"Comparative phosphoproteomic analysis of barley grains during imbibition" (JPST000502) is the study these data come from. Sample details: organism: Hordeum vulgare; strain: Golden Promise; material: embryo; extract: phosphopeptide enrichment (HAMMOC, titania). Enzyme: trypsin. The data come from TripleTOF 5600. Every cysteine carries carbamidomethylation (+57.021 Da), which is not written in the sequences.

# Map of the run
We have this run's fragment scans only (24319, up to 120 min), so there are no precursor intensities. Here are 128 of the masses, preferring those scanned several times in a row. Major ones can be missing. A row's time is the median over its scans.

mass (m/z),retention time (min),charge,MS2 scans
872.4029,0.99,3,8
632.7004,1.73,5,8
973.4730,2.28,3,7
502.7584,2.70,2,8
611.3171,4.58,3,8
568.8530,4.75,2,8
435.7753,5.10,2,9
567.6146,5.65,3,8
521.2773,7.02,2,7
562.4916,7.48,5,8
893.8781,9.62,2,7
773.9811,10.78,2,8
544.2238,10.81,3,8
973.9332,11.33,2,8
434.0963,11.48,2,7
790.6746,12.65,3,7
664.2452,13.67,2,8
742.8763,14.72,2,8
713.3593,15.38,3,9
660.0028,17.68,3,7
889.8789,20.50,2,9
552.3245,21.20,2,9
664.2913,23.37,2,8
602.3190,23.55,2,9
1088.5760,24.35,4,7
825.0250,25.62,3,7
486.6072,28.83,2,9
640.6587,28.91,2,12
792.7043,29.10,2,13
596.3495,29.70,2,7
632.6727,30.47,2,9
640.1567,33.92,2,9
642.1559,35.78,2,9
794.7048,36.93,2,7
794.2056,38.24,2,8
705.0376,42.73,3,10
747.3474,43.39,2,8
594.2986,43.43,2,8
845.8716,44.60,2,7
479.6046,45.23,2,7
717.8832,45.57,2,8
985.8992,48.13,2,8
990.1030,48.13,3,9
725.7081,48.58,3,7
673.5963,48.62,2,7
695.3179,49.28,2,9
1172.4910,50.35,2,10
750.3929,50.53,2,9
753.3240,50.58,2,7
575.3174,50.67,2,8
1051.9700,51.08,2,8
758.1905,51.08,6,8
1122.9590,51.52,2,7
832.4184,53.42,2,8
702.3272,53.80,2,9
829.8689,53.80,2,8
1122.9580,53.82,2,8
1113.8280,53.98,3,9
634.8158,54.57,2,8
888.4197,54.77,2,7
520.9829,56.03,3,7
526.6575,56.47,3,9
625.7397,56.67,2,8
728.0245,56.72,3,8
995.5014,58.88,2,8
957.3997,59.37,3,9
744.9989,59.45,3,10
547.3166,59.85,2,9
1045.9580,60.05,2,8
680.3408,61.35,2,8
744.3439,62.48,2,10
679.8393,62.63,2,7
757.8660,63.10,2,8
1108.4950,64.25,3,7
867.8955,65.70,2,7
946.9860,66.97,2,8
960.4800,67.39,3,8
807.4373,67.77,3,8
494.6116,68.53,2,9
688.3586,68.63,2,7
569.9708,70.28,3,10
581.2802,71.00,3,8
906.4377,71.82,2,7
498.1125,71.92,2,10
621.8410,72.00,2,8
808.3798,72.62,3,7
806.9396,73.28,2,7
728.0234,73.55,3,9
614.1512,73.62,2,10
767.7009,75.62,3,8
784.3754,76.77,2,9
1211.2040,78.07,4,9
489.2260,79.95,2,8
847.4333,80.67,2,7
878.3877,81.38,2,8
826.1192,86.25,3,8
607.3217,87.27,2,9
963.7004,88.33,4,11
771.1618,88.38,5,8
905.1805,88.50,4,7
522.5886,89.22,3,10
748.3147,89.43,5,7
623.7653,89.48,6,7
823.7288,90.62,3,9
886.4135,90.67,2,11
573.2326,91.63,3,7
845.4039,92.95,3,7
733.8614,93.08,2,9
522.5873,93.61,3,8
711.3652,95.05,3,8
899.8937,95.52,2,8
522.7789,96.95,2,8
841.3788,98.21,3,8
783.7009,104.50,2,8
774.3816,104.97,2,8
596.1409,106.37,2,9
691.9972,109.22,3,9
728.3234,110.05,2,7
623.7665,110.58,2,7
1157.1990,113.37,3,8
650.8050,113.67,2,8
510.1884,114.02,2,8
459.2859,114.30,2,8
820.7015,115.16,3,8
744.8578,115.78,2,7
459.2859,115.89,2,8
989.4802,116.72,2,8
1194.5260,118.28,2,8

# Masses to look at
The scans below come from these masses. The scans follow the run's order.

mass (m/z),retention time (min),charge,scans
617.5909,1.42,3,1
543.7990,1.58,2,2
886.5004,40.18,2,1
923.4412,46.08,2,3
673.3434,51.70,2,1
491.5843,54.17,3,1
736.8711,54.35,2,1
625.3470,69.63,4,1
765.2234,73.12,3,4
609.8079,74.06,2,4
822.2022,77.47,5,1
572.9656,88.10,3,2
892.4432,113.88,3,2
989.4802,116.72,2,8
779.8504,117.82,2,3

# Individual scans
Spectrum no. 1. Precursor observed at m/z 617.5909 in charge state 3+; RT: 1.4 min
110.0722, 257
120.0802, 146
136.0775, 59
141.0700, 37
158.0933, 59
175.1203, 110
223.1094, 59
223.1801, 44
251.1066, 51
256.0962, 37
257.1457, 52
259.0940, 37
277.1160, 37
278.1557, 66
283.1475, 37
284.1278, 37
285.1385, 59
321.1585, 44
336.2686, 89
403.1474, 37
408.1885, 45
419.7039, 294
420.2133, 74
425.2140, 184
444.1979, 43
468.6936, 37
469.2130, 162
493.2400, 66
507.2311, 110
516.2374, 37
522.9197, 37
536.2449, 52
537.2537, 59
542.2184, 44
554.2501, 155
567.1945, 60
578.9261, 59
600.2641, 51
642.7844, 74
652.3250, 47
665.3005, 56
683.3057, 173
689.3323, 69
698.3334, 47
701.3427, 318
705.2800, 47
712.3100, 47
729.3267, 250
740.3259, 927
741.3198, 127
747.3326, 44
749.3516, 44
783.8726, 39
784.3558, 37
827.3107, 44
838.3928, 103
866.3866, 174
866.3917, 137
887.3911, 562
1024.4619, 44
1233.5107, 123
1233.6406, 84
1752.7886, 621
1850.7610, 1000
Fragment ions:
- imm. H, 110.07
- imm. F, 120.08
- imm. Y, 136.08
- y1-NH3, 158.09
- y1, 175.12
- b3-H3PO4, 256.10
- int EE, 259.09
- y2-NH3, 321.16
- int GEES, 403.15
- y3-NH3, 408.19
- y3, 425.21
- y7++, 444.20
- b5-H3PO4, 469.21
- b9-H3PO4++, 507.23
- y4-H2O, 536.24
- y4, 554.25
- b5, 567.19
- b11-H3PO4++, 600.26
- y10++, 642.78
- y5-H2O, 665.30
- y5, 683.31
- y11-NH3++, 712.31
- b7-H3PO4, 729.33
- y6, 740.33
- y12++, 749.35
- y13-H3PO4++, 783.87
- b7, 827.31
- b8-H3PO4, 866.39
- y7, 887.39
- y8, 1024.46
- parent, 1850.76
Call: GES(+79.97)GRPYHFGEESYR (0.99)

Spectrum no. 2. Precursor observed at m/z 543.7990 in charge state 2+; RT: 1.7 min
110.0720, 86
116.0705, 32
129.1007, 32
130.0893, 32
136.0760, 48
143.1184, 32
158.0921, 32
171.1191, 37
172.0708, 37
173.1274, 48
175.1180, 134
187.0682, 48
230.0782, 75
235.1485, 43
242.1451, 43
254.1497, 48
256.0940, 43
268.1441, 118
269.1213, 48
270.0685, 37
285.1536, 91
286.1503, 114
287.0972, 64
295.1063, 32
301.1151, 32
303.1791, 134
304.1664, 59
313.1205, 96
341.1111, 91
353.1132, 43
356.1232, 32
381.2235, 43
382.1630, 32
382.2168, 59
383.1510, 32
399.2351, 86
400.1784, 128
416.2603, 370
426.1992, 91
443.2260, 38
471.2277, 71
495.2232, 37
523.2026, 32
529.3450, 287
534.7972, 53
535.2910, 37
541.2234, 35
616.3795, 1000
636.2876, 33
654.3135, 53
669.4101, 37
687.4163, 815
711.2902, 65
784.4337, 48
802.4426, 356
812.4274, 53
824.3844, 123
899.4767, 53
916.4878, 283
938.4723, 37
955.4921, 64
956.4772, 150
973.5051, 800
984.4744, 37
Fragment ions:
- a2, 143.12
- y1-NH3, 158.09
- int GN, 172.07
- y1, 175.12
- int ND, 230.08
- b3, 285.15
- y2-NH3, 286.15
- int GND, 287.10
- int NDA, 301.12
- y2, 303.18
- b4-NH3, 383.15
- y3-NH3, 399.24
- b4, 400.18
- y3, 416.26
- a5, 443.23
- b5, 471.23
- y4, 529.35
- parent-H2O++, 534.80
- parent-NH3++, 535.29
- b6-NH3, 541.22
- y5, 616.38
- b7-NH3, 654.31
- y6-H2O, 669.41
- y6, 687.42
- b8, 784.43
- y7, 802.44
- y8, 916.49
- y9-H2O, 955.49
- y9-NH3, 956.48
- y9, 973.51
Call: LGNDASILQR (0.99)

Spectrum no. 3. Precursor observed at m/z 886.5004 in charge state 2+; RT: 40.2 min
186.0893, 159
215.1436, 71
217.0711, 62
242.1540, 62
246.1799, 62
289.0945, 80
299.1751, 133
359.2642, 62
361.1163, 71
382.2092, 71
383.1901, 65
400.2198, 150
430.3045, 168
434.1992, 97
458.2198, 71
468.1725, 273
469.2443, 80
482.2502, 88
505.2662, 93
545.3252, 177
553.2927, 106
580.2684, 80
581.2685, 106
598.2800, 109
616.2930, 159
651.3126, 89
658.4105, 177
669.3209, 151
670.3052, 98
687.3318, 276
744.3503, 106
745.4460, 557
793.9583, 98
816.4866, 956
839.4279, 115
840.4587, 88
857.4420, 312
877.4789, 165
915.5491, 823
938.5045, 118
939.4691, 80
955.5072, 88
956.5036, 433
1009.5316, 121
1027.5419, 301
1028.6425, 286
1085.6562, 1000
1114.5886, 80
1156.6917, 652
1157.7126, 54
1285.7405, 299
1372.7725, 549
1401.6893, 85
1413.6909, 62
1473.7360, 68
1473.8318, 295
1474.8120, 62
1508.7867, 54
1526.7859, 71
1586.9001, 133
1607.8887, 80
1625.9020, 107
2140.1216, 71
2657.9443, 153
Fragment ions:
- b2, 186.09
- y2, 246.18
- b3, 299.18
- y3, 359.26
- b4-H2O, 382.21
- b4-NH3, 383.19
- b4, 400.22
- y4, 430.30
- b5-H2O, 469.24
- y5, 545.33
- b6-H2O, 598.28
- b6, 616.29
- y6, 658.41
- b7-H2O, 669.32
- b7-NH3, 670.31
- b7, 687.33
- b8, 744.35
- y7, 745.45
- y16++, 793.96
- y8, 816.49
- b9-H2O, 839.43
- b9, 857.44
- parent-H2O++, 877.48
- y9, 915.55
- b10-H2O, 938.50
- b10-NH3, 939.47
- b10, 956.50
- b11-H2O, 1009.53
- b11, 1027.54
- y10, 1028.64
- y11, 1085.66
- b12, 1114.59
- y12, 1156.69
- y13, 1285.74
- y14, 1372.77
- y15, 1473.83
- b16-H2O, 1508.79
- b16, 1526.79
- y16, 1586.90
- b17-H2O, 1607.89
- b17, 1625.90
Call: GQLTSEAGLVASLDALVK (0.90)

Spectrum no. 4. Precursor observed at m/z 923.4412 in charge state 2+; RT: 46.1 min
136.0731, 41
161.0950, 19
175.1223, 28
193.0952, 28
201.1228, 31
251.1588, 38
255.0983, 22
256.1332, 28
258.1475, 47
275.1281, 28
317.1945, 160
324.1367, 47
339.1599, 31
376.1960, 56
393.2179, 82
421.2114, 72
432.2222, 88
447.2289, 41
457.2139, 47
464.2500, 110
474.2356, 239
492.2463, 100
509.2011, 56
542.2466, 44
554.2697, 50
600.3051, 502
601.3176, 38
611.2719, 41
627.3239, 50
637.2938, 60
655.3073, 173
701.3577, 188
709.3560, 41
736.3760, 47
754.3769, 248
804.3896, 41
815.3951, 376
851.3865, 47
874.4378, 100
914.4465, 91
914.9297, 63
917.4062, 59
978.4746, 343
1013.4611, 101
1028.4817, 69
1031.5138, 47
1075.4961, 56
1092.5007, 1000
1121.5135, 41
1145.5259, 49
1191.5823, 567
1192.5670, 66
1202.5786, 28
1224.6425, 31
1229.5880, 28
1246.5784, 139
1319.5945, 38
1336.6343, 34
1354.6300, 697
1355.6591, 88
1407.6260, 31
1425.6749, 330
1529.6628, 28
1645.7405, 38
Fragment ions:
- imm. Y, 136.07
- y1, 175.12
- b2, 201.12
- b3, 258.15
- y3, 317.19
- b4, 421.21
- y4, 432.22
- a5, 464.25
- b5-H2O, 474.24
- b5, 492.25
- y6, 600.31
- b6-H2O, 637.29
- b6, 655.31
- y7, 701.36
- b7-H2O, 736.38
- b7, 754.38
- y8, 815.40
- b8-NH3, 851.39
- parent-H2O++, 914.45
- parent-NH3++, 914.93
- y9, 978.47
- b9-H2O, 1013.46
- y10-NH3, 1075.50
- y10, 1092.50
- b10, 1145.53
- y11, 1191.58
- b11, 1246.58
- y12-H2O, 1336.63
- y12, 1354.63
- y13, 1425.67
- b14, 1529.66
- y15, 1645.74
Call: SLGYAYVNYNTPADAAR (0.99)

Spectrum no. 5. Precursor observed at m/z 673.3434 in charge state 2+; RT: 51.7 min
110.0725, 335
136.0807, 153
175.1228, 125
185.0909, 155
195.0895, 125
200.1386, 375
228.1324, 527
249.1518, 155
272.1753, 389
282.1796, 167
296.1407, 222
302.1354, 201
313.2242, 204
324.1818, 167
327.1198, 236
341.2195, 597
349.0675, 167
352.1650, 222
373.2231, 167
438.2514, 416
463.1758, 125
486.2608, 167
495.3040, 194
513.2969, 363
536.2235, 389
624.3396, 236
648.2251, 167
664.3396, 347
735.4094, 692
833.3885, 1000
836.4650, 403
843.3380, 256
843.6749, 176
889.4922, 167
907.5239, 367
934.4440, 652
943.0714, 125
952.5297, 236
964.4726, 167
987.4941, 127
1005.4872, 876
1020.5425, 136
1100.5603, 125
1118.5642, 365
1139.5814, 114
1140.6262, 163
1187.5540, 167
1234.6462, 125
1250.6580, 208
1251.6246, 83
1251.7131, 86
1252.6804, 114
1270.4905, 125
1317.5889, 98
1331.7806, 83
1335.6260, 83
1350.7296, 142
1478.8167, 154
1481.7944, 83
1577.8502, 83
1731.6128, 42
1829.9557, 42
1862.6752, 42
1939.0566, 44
Fragment ions:
- a2, 200.14
- b2, 228.13
- y2, 272.18
- a3, 313.22
- b3, 341.22
- y4-H3PO4, 438.25
- b5, 513.30
- y4, 536.22
- parent-H2O++, 664.34
- y7-H3PO4, 735.41
- y7, 833.39
- y8-H3PO4, 836.47
- b9, 907.52
- y8, 934.44
- y9, 1005.49
- y10-H2O, 1100.56
- y10, 1118.56
Call: NLLATPTVPS(+79.97)PR (0.90)

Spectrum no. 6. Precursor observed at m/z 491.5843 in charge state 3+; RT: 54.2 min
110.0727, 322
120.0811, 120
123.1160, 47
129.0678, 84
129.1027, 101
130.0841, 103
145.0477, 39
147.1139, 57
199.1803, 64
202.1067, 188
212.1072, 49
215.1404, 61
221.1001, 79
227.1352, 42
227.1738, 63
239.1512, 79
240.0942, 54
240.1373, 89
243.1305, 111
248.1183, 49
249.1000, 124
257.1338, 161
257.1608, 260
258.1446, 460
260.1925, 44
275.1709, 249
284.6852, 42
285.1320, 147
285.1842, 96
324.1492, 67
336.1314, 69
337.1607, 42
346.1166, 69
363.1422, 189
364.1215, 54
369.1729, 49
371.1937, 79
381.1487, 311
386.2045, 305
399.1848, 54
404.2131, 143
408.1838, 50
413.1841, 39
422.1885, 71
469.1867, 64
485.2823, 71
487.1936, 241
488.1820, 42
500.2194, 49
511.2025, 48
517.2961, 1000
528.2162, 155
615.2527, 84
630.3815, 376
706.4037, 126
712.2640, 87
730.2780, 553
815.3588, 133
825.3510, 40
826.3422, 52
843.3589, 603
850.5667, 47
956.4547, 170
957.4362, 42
Fragment ions:
- imm. H, 110.07
- imm. F, 120.08
- y1-H2O, 129.10
- y1-NH3, 130.08
- y1, 147.11
- int LI-CO, 199.18
- int LI, 227.17
- y2-H2O, 257.16
- y2-NH3, 258.14
- y2, 275.17
- int HF, 285.13
- b3-H2O, 363.14
- b3-NH3, 364.12
- int LEQ, 371.19
- b3, 381.15
- y3-H2O, 386.20
- y3, 404.21
- b7-H2O++, 413.18
- b7++, 422.19
- int HFSD, 487.19
- b4-NH3, 511.20
- y4, 517.30
- b4, 528.22
- b5, 615.25
- y5, 630.38
- b6-H2O, 712.26
- b6, 730.28
- b7-H2O, 825.35
- b7-NH3, 826.34
- b7, 843.36
- b8, 956.45
Call: DQHFSDLILEQK (0.99)

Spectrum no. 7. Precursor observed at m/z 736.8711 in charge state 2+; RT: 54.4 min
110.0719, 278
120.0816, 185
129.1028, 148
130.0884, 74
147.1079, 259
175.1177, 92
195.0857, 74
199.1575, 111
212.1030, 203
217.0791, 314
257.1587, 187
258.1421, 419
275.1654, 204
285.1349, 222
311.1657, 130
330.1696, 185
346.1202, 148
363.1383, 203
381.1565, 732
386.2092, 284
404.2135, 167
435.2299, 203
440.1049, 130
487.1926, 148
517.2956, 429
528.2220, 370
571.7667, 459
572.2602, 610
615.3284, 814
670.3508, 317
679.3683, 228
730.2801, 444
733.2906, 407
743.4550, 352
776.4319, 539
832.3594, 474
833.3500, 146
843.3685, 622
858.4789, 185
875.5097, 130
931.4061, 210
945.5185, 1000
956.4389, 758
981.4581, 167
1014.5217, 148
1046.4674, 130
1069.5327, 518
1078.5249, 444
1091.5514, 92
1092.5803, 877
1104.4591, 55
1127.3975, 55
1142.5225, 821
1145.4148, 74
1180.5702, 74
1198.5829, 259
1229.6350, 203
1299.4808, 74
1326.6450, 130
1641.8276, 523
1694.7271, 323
Same neutral mass as scan 6, at another charge and at about the same time. The peaks in common include that scan's b3, b4, b6, b7, b8, y3 and y4.
Fragment ions:
- imm. H, 110.07
- imm. F, 120.08
- y1-H2O, 129.10
- y1-NH3, 130.09
- y2-H2O, 257.16
- y2-NH3, 258.14
- int HF, 285.13
- b3-H2O, 363.14
- b3, 381.16
- y3-H2O, 386.21
- y3, 404.21
- int HFSD, 487.19
- y4, 517.30
- b4, 528.22
- y10++, 615.33
- y11-H2O++, 670.35
- y11++, 679.37
- b6, 730.28
- y6, 743.46
- b7, 843.37
- y7, 858.48
- y8, 945.52
- b8, 956.44
- b9, 1069.53
- y9, 1092.58
- b10-H2O, 1180.57
- b10, 1198.58
- y10, 1229.64
- b11, 1326.65
Call: DQHFSDLILEQK (0.99)

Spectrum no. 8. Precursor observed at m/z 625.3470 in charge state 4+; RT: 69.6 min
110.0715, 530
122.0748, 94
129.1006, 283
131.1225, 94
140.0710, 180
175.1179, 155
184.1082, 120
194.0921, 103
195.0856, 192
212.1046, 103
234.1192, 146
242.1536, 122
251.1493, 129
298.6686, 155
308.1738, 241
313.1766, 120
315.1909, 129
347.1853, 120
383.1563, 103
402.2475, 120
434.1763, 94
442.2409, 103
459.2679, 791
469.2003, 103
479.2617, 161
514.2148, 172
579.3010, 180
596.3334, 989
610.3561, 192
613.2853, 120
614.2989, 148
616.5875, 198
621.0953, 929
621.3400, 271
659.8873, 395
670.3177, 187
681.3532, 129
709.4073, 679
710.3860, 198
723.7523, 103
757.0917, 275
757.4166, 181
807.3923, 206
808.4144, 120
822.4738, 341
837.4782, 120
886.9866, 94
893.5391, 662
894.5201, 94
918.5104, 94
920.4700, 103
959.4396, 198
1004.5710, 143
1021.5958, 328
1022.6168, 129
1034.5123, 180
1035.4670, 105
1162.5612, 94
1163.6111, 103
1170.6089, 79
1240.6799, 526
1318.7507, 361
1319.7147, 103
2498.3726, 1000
Fragment ions:
- imm. H, 110.07
- y1, 175.12
- b2-H2O, 212.10
- int HL, 251.15
- y5++, 298.67
- int GHL, 308.17
- y3, 402.25
- y4-NH3, 442.24
- y4, 459.27
- y5-NH3, 579.30
- y5, 596.33
- int PSIQAL, 610.36
- b6-H2O, 613.29
- parent-NH3++++, 621.10
- y12++, 659.89
- b7-H2O, 670.32
- y6, 709.41
- y21+++, 757.09
- y15++, 837.48
- y8, 893.54
- b9-H2O, 920.47
- y9-NH3, 1004.57
- y9, 1021.60
- b10-H2O, 1034.51
- b10-NH3, 1035.47
- y12, 1318.75
- parent, 2498.37
Call: QTTSNVGHLNKPSIQALIHGLNR (0.90)

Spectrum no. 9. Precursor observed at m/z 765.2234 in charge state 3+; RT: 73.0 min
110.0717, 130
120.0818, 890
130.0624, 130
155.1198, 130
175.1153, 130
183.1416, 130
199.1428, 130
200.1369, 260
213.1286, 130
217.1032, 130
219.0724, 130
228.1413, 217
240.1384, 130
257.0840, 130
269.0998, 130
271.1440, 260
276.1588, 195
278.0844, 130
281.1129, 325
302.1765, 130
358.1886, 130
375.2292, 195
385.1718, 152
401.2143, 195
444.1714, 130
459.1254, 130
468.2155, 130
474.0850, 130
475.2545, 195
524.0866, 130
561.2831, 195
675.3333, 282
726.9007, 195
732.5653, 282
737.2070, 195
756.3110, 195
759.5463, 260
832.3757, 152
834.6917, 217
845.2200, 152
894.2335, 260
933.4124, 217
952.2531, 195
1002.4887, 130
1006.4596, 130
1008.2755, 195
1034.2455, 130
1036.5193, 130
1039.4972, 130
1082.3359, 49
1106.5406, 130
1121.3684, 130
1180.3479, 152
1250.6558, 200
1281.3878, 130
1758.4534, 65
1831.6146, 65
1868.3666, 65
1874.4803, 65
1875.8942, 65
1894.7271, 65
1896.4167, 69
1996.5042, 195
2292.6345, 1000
Fragment ions: -
Call: no reliable match

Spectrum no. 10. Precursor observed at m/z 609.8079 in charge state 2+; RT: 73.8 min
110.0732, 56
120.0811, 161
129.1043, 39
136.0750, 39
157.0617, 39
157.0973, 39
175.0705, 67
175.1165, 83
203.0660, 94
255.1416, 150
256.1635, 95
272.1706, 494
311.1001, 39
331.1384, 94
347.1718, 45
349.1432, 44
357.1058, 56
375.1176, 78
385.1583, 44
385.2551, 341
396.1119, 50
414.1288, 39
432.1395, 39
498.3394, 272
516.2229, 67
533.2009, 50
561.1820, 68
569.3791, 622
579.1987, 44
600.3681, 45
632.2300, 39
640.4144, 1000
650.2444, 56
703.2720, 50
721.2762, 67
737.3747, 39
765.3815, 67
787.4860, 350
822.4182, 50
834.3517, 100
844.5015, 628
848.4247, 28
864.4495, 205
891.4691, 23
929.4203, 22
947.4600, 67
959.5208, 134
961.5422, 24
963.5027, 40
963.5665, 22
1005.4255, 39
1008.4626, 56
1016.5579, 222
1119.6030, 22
Fragment ions:
- imm. F, 120.08
- a2, 175.07
- y1, 175.12
- b2, 203.07
- y2-NH3, 255.14
- int AAI, 256.16
- y2, 272.17
- int GFAA, 347.17
- b4-H2O, 357.11
- b4, 375.12
- y3, 385.26
- b5-H2O, 414.13
- b5, 432.14
- y4, 498.34
- y5, 569.38
- b6, 579.20
- b7-H2O, 632.23
- y6, 640.41
- b7, 650.24
- b8-H2O, 703.27
- b8, 721.28
- y7, 787.49
- b9, 834.35
- y8, 844.50
- b10-H2O, 929.42
- b10, 947.46
- y9, 959.52
- y10, 1016.56
Call: SDGDGFAAIIPR (0.99)

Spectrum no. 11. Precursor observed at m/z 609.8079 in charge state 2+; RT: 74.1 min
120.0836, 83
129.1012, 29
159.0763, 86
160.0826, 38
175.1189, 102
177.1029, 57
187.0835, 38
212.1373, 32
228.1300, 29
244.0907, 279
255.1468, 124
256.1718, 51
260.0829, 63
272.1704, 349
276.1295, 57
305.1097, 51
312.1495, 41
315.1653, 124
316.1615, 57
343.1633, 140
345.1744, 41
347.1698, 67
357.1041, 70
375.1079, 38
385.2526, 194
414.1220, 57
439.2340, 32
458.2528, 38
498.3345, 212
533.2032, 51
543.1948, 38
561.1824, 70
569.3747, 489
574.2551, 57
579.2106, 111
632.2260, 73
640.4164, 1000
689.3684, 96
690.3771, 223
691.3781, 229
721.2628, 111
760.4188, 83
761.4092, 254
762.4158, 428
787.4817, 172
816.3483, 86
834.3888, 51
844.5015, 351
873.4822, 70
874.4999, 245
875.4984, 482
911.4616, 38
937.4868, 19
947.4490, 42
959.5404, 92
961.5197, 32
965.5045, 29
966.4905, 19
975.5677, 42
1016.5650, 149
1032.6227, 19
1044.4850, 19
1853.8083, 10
Same precursor as scan 10 and at about the same time. The peaks in common include scan 10's y3, y4, y5, y6, y7, y8, y9 and y10.
Fragment ions:
- imm. F, 120.08
- y1, 175.12
- y2-NH3, 255.15
- b3, 260.08
- y2, 272.17
- int GFAA, 347.17
- b4-H2O, 357.10
- b4, 375.11
- y3, 385.25
- b5-H2O, 414.12
- y4, 498.33
- y5, 569.37
- b6, 579.21
- b7-H2O, 632.23
- y6, 640.42
- y7, 787.48
- b9-H2O, 816.35
- y8, 844.50
- b10, 947.45
- y9, 959.54
- y10, 1016.57
- b11, 1044.49
Call: SDGDGFAAIIPR (0.99)

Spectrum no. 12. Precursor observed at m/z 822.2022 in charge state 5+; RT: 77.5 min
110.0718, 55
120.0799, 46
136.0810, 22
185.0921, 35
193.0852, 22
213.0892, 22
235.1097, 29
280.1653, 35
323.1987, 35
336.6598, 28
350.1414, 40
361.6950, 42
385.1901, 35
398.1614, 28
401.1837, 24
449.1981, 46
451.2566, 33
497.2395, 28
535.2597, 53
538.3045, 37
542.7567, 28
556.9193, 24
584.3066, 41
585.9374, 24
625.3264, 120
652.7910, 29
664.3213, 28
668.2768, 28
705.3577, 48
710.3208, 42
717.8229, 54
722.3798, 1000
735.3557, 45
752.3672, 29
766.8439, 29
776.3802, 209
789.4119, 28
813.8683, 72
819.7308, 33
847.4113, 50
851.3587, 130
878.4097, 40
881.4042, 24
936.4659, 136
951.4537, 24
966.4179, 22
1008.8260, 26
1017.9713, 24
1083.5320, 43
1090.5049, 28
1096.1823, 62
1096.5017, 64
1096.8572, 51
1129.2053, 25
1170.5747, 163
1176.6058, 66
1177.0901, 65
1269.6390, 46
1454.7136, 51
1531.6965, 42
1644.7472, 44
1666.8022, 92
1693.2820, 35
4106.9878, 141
Fragment ions:
- imm. H, 110.07
- imm. F, 120.08
- int SP, 185.09
- b6++, 336.66
- y6++, 361.70
- b7++, 401.18
- int VSFD, 449.20
- b5, 535.26
- y4, 538.30
- b15+++, 556.92
- b16+++, 585.94
- y5, 625.33
- b12++, 652.79
- y6-NH3, 705.36
- y6, 722.38
- y14-H2O++, 776.38
- b16++, 878.41
- y8, 936.47
- b28+++, 1008.83
- b19-H2O++, 1017.97
- y9, 1083.53
- b30+++, 1096.18
- b31+++, 1129.21
- y10, 1170.57
- y21++, 1176.61
- y11, 1269.64
- y13, 1454.71
- b14, 1531.70
- y15, 1666.80
- b31++, 1693.28
Call: HGKPDHEATEMANLHSPISYPKPDGQVSFDVPSSLYR (0.90)

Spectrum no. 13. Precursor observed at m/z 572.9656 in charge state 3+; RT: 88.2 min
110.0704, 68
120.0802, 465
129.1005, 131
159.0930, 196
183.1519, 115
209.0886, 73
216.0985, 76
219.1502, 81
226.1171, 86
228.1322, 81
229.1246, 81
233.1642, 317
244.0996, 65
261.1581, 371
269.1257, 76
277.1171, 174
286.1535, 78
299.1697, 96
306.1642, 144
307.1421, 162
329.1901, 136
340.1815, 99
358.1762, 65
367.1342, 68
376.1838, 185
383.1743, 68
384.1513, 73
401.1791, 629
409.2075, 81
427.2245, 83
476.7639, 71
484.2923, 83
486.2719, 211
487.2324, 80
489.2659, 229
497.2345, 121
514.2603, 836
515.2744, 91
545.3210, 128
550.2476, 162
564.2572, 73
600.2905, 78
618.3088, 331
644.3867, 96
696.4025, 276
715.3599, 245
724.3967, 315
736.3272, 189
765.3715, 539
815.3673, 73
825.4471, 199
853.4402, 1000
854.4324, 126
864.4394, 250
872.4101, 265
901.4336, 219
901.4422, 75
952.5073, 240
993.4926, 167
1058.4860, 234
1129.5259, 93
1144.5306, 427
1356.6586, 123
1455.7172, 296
Fragment ions:
- imm. F, 120.08
- y1-H2O, 129.10
- y2, 261.16
- b2-NH3, 269.13
- int FE, 277.12
- b2, 286.15
- b5++, 306.16
- y3-H2O, 358.18
- y3, 376.18
- b3-H2O, 383.17
- b3-NH3, 384.15
- b3, 401.18
- b7++, 427.22
- b8++, 476.76
- y4, 489.27
- b4-NH3, 497.23
- b4, 514.26
- y5-H2O, 600.29
- y5, 618.31
- a6, 696.40
- b6, 724.40
- y6, 765.37
- a7, 825.45
- b7, 853.44
- y7, 864.44
- b8, 952.51
- y8, 993.49
Call: ERDIPIEVFELDNK (0.98)
Probably co-isolated: LFVGGLAWGTDDHSLK (3+, m/z 572.63): y8 872.41, y9 1058.49, y10 1129.53, y13 1356.66, y14 1455.72

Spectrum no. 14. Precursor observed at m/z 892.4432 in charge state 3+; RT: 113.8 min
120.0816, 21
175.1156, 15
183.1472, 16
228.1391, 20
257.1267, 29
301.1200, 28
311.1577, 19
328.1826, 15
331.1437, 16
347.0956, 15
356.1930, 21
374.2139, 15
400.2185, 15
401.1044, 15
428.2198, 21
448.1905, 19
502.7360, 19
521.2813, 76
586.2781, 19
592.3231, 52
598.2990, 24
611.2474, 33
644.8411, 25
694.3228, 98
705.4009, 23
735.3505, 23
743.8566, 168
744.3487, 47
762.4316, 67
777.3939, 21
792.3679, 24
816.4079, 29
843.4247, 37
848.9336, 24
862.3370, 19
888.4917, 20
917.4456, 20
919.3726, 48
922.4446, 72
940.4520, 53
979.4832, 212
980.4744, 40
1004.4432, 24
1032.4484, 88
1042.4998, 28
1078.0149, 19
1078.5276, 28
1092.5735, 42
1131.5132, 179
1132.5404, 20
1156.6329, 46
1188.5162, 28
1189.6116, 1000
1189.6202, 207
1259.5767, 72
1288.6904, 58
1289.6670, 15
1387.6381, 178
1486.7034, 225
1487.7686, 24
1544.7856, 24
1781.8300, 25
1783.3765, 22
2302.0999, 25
Fragment ions:
- imm. F, 120.08
- y1, 175.12
- b3, 301.12
- int LGC, 331.14
- int VGAQ, 356.19
- y3, 374.21
- b4, 448.19
- y4, 521.28
- y5, 592.32
- int PLGCGL, 598.30
- b5, 611.25
- y12++, 644.84
- b14++, 694.32
- y6, 705.40
- b15-NH3++, 735.35
- b15++, 743.86
- y7, 762.43
- b16++, 792.37
- b17++, 848.93
- b8, 862.34
- b9, 919.37
- y8, 922.44
- y9, 979.48
- b10, 1032.45
- b21++, 1042.50
- b22++, 1078.01
- y10, 1092.57
- b11, 1131.51
- y11, 1189.61
- b13, 1259.58
- y12, 1288.69
- b14, 1387.64
- b15, 1486.70
- y14, 1487.77
- y15, 1544.79
- b23, 2302.10
Call: DANFYGGHGIVGAQVPLGCGLAFAQR (0.99)

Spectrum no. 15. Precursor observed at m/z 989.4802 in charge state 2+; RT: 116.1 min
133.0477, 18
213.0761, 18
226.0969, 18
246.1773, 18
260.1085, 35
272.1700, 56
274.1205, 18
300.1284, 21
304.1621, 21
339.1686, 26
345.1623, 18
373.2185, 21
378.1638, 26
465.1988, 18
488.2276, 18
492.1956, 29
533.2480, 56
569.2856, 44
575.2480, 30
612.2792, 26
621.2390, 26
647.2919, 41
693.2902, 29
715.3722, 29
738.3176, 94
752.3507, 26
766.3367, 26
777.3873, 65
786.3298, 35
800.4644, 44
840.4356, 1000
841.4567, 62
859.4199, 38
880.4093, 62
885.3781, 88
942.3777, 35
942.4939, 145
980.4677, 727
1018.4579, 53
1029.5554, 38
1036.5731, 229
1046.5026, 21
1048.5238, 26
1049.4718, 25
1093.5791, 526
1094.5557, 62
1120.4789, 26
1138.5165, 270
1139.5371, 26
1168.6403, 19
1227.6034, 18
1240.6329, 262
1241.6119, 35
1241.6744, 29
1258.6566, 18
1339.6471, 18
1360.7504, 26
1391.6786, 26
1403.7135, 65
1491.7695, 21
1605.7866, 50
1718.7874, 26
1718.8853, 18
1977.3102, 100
Fragment ions:
- b2, 260.11
- y2, 272.17
- int CI, 274.12
- y3, 373.22
- y4, 533.25
- b5, 575.25
- b6, 738.32
- y7, 840.44
- b7, 885.38
- parent-H2O++, 980.47
- y9, 1036.57
- y10, 1093.58
- b10, 1138.52
- y11, 1240.63
- y12, 1403.71
- y14, 1605.79
- y15, 1718.89
Call: VCIDSYFGPVPPLCTPR (0.99)

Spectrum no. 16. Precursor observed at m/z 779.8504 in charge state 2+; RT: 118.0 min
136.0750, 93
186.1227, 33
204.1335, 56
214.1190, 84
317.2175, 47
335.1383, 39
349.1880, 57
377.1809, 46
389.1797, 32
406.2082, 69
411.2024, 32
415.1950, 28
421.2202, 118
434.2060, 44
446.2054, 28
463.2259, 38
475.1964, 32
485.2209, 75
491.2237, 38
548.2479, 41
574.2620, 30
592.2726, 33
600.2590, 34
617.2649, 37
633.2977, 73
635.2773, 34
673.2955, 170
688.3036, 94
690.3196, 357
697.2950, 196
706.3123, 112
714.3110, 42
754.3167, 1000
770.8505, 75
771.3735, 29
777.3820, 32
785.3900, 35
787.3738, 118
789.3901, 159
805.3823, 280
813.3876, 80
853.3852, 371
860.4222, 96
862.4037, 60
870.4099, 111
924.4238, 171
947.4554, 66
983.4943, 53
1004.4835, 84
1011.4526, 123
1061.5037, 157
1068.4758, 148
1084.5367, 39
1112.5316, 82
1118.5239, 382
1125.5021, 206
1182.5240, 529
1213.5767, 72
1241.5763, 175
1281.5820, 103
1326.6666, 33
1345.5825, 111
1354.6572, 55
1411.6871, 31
Fragment ions:
- imm. Y, 136.08
- a3, 186.12
- b3, 214.12
- a4, 349.19
- b4, 377.18
- a5, 406.21
- y3-CH4SO, 421.22
- b5, 434.21
- a6, 463.23
- y3, 485.22
- b6, 491.22
- b7, 548.25
- b8-H2O, 617.26
- y5-CH4SO, 633.30
- b8, 635.28
- y13++, 673.30
- b9-H2O, 688.30
- y6-CH4SO, 690.32
- y5, 697.30
- b9, 706.31
- y14-NH3++, 714.31
- y6, 754.32
- parent-H2O++, 770.85
- a10, 777.38
- b10-H2O, 787.37
- y7-CH4SO, 789.39
- b10, 805.38
- y7, 853.39
- y8-CH4SO, 860.42
- b11, 862.40
- y8, 924.42
- y9-CH4SO, 947.46
- y10-CH4SO, 1004.48
- y9, 1011.45
- y11-CH4SO, 1061.50
- y10, 1068.48
- y12-CH4SO, 1118.52
- y11, 1125.50
- y12, 1182.52
- y13-CH4SO, 1281.58
- y13, 1345.58
Call: GGVYGGGSAVGPDYM(+15.99)R (0.99)
Probably co-isolated: REEGQGGVGLEEIGK (2+, m/z 779.39): y2 204.13, y3 317.22, b3 415.20, b8 813.39, b9 870.41, b10 983.49, b11 1112.53, b12 1241.58, b13 1354.66, b14 1411.69

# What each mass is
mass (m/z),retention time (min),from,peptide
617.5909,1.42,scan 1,GES(+79.97)GRPYHFGEESYR
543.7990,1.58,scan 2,LGNDASILQR
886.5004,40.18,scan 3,GQLTSEAGLVASLDALVK
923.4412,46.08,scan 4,SLGYAYVNYNTPADAAR
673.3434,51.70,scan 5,NLLATPTVPS(+79.97)PR
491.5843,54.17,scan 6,DQHFSDLILEQK
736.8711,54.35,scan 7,DQHFSDLILEQK
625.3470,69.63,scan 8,QTTSNVGHLNKPSIQALIHGLNR
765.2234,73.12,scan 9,unknown
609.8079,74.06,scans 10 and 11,SDGDGFAAIIPR
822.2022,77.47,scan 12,HGKPDHEATEMANLHSPISYPKPDGQVSFDVPSSLYR
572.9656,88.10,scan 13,ERDIPIEVFELDNK
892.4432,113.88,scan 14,DANFYGGHGIVGAQVPLGCGLAFAQR
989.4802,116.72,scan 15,VCIDSYFGPVPPLCTPR
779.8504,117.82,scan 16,GGVYGGGSAVGPDYM(+15.99)R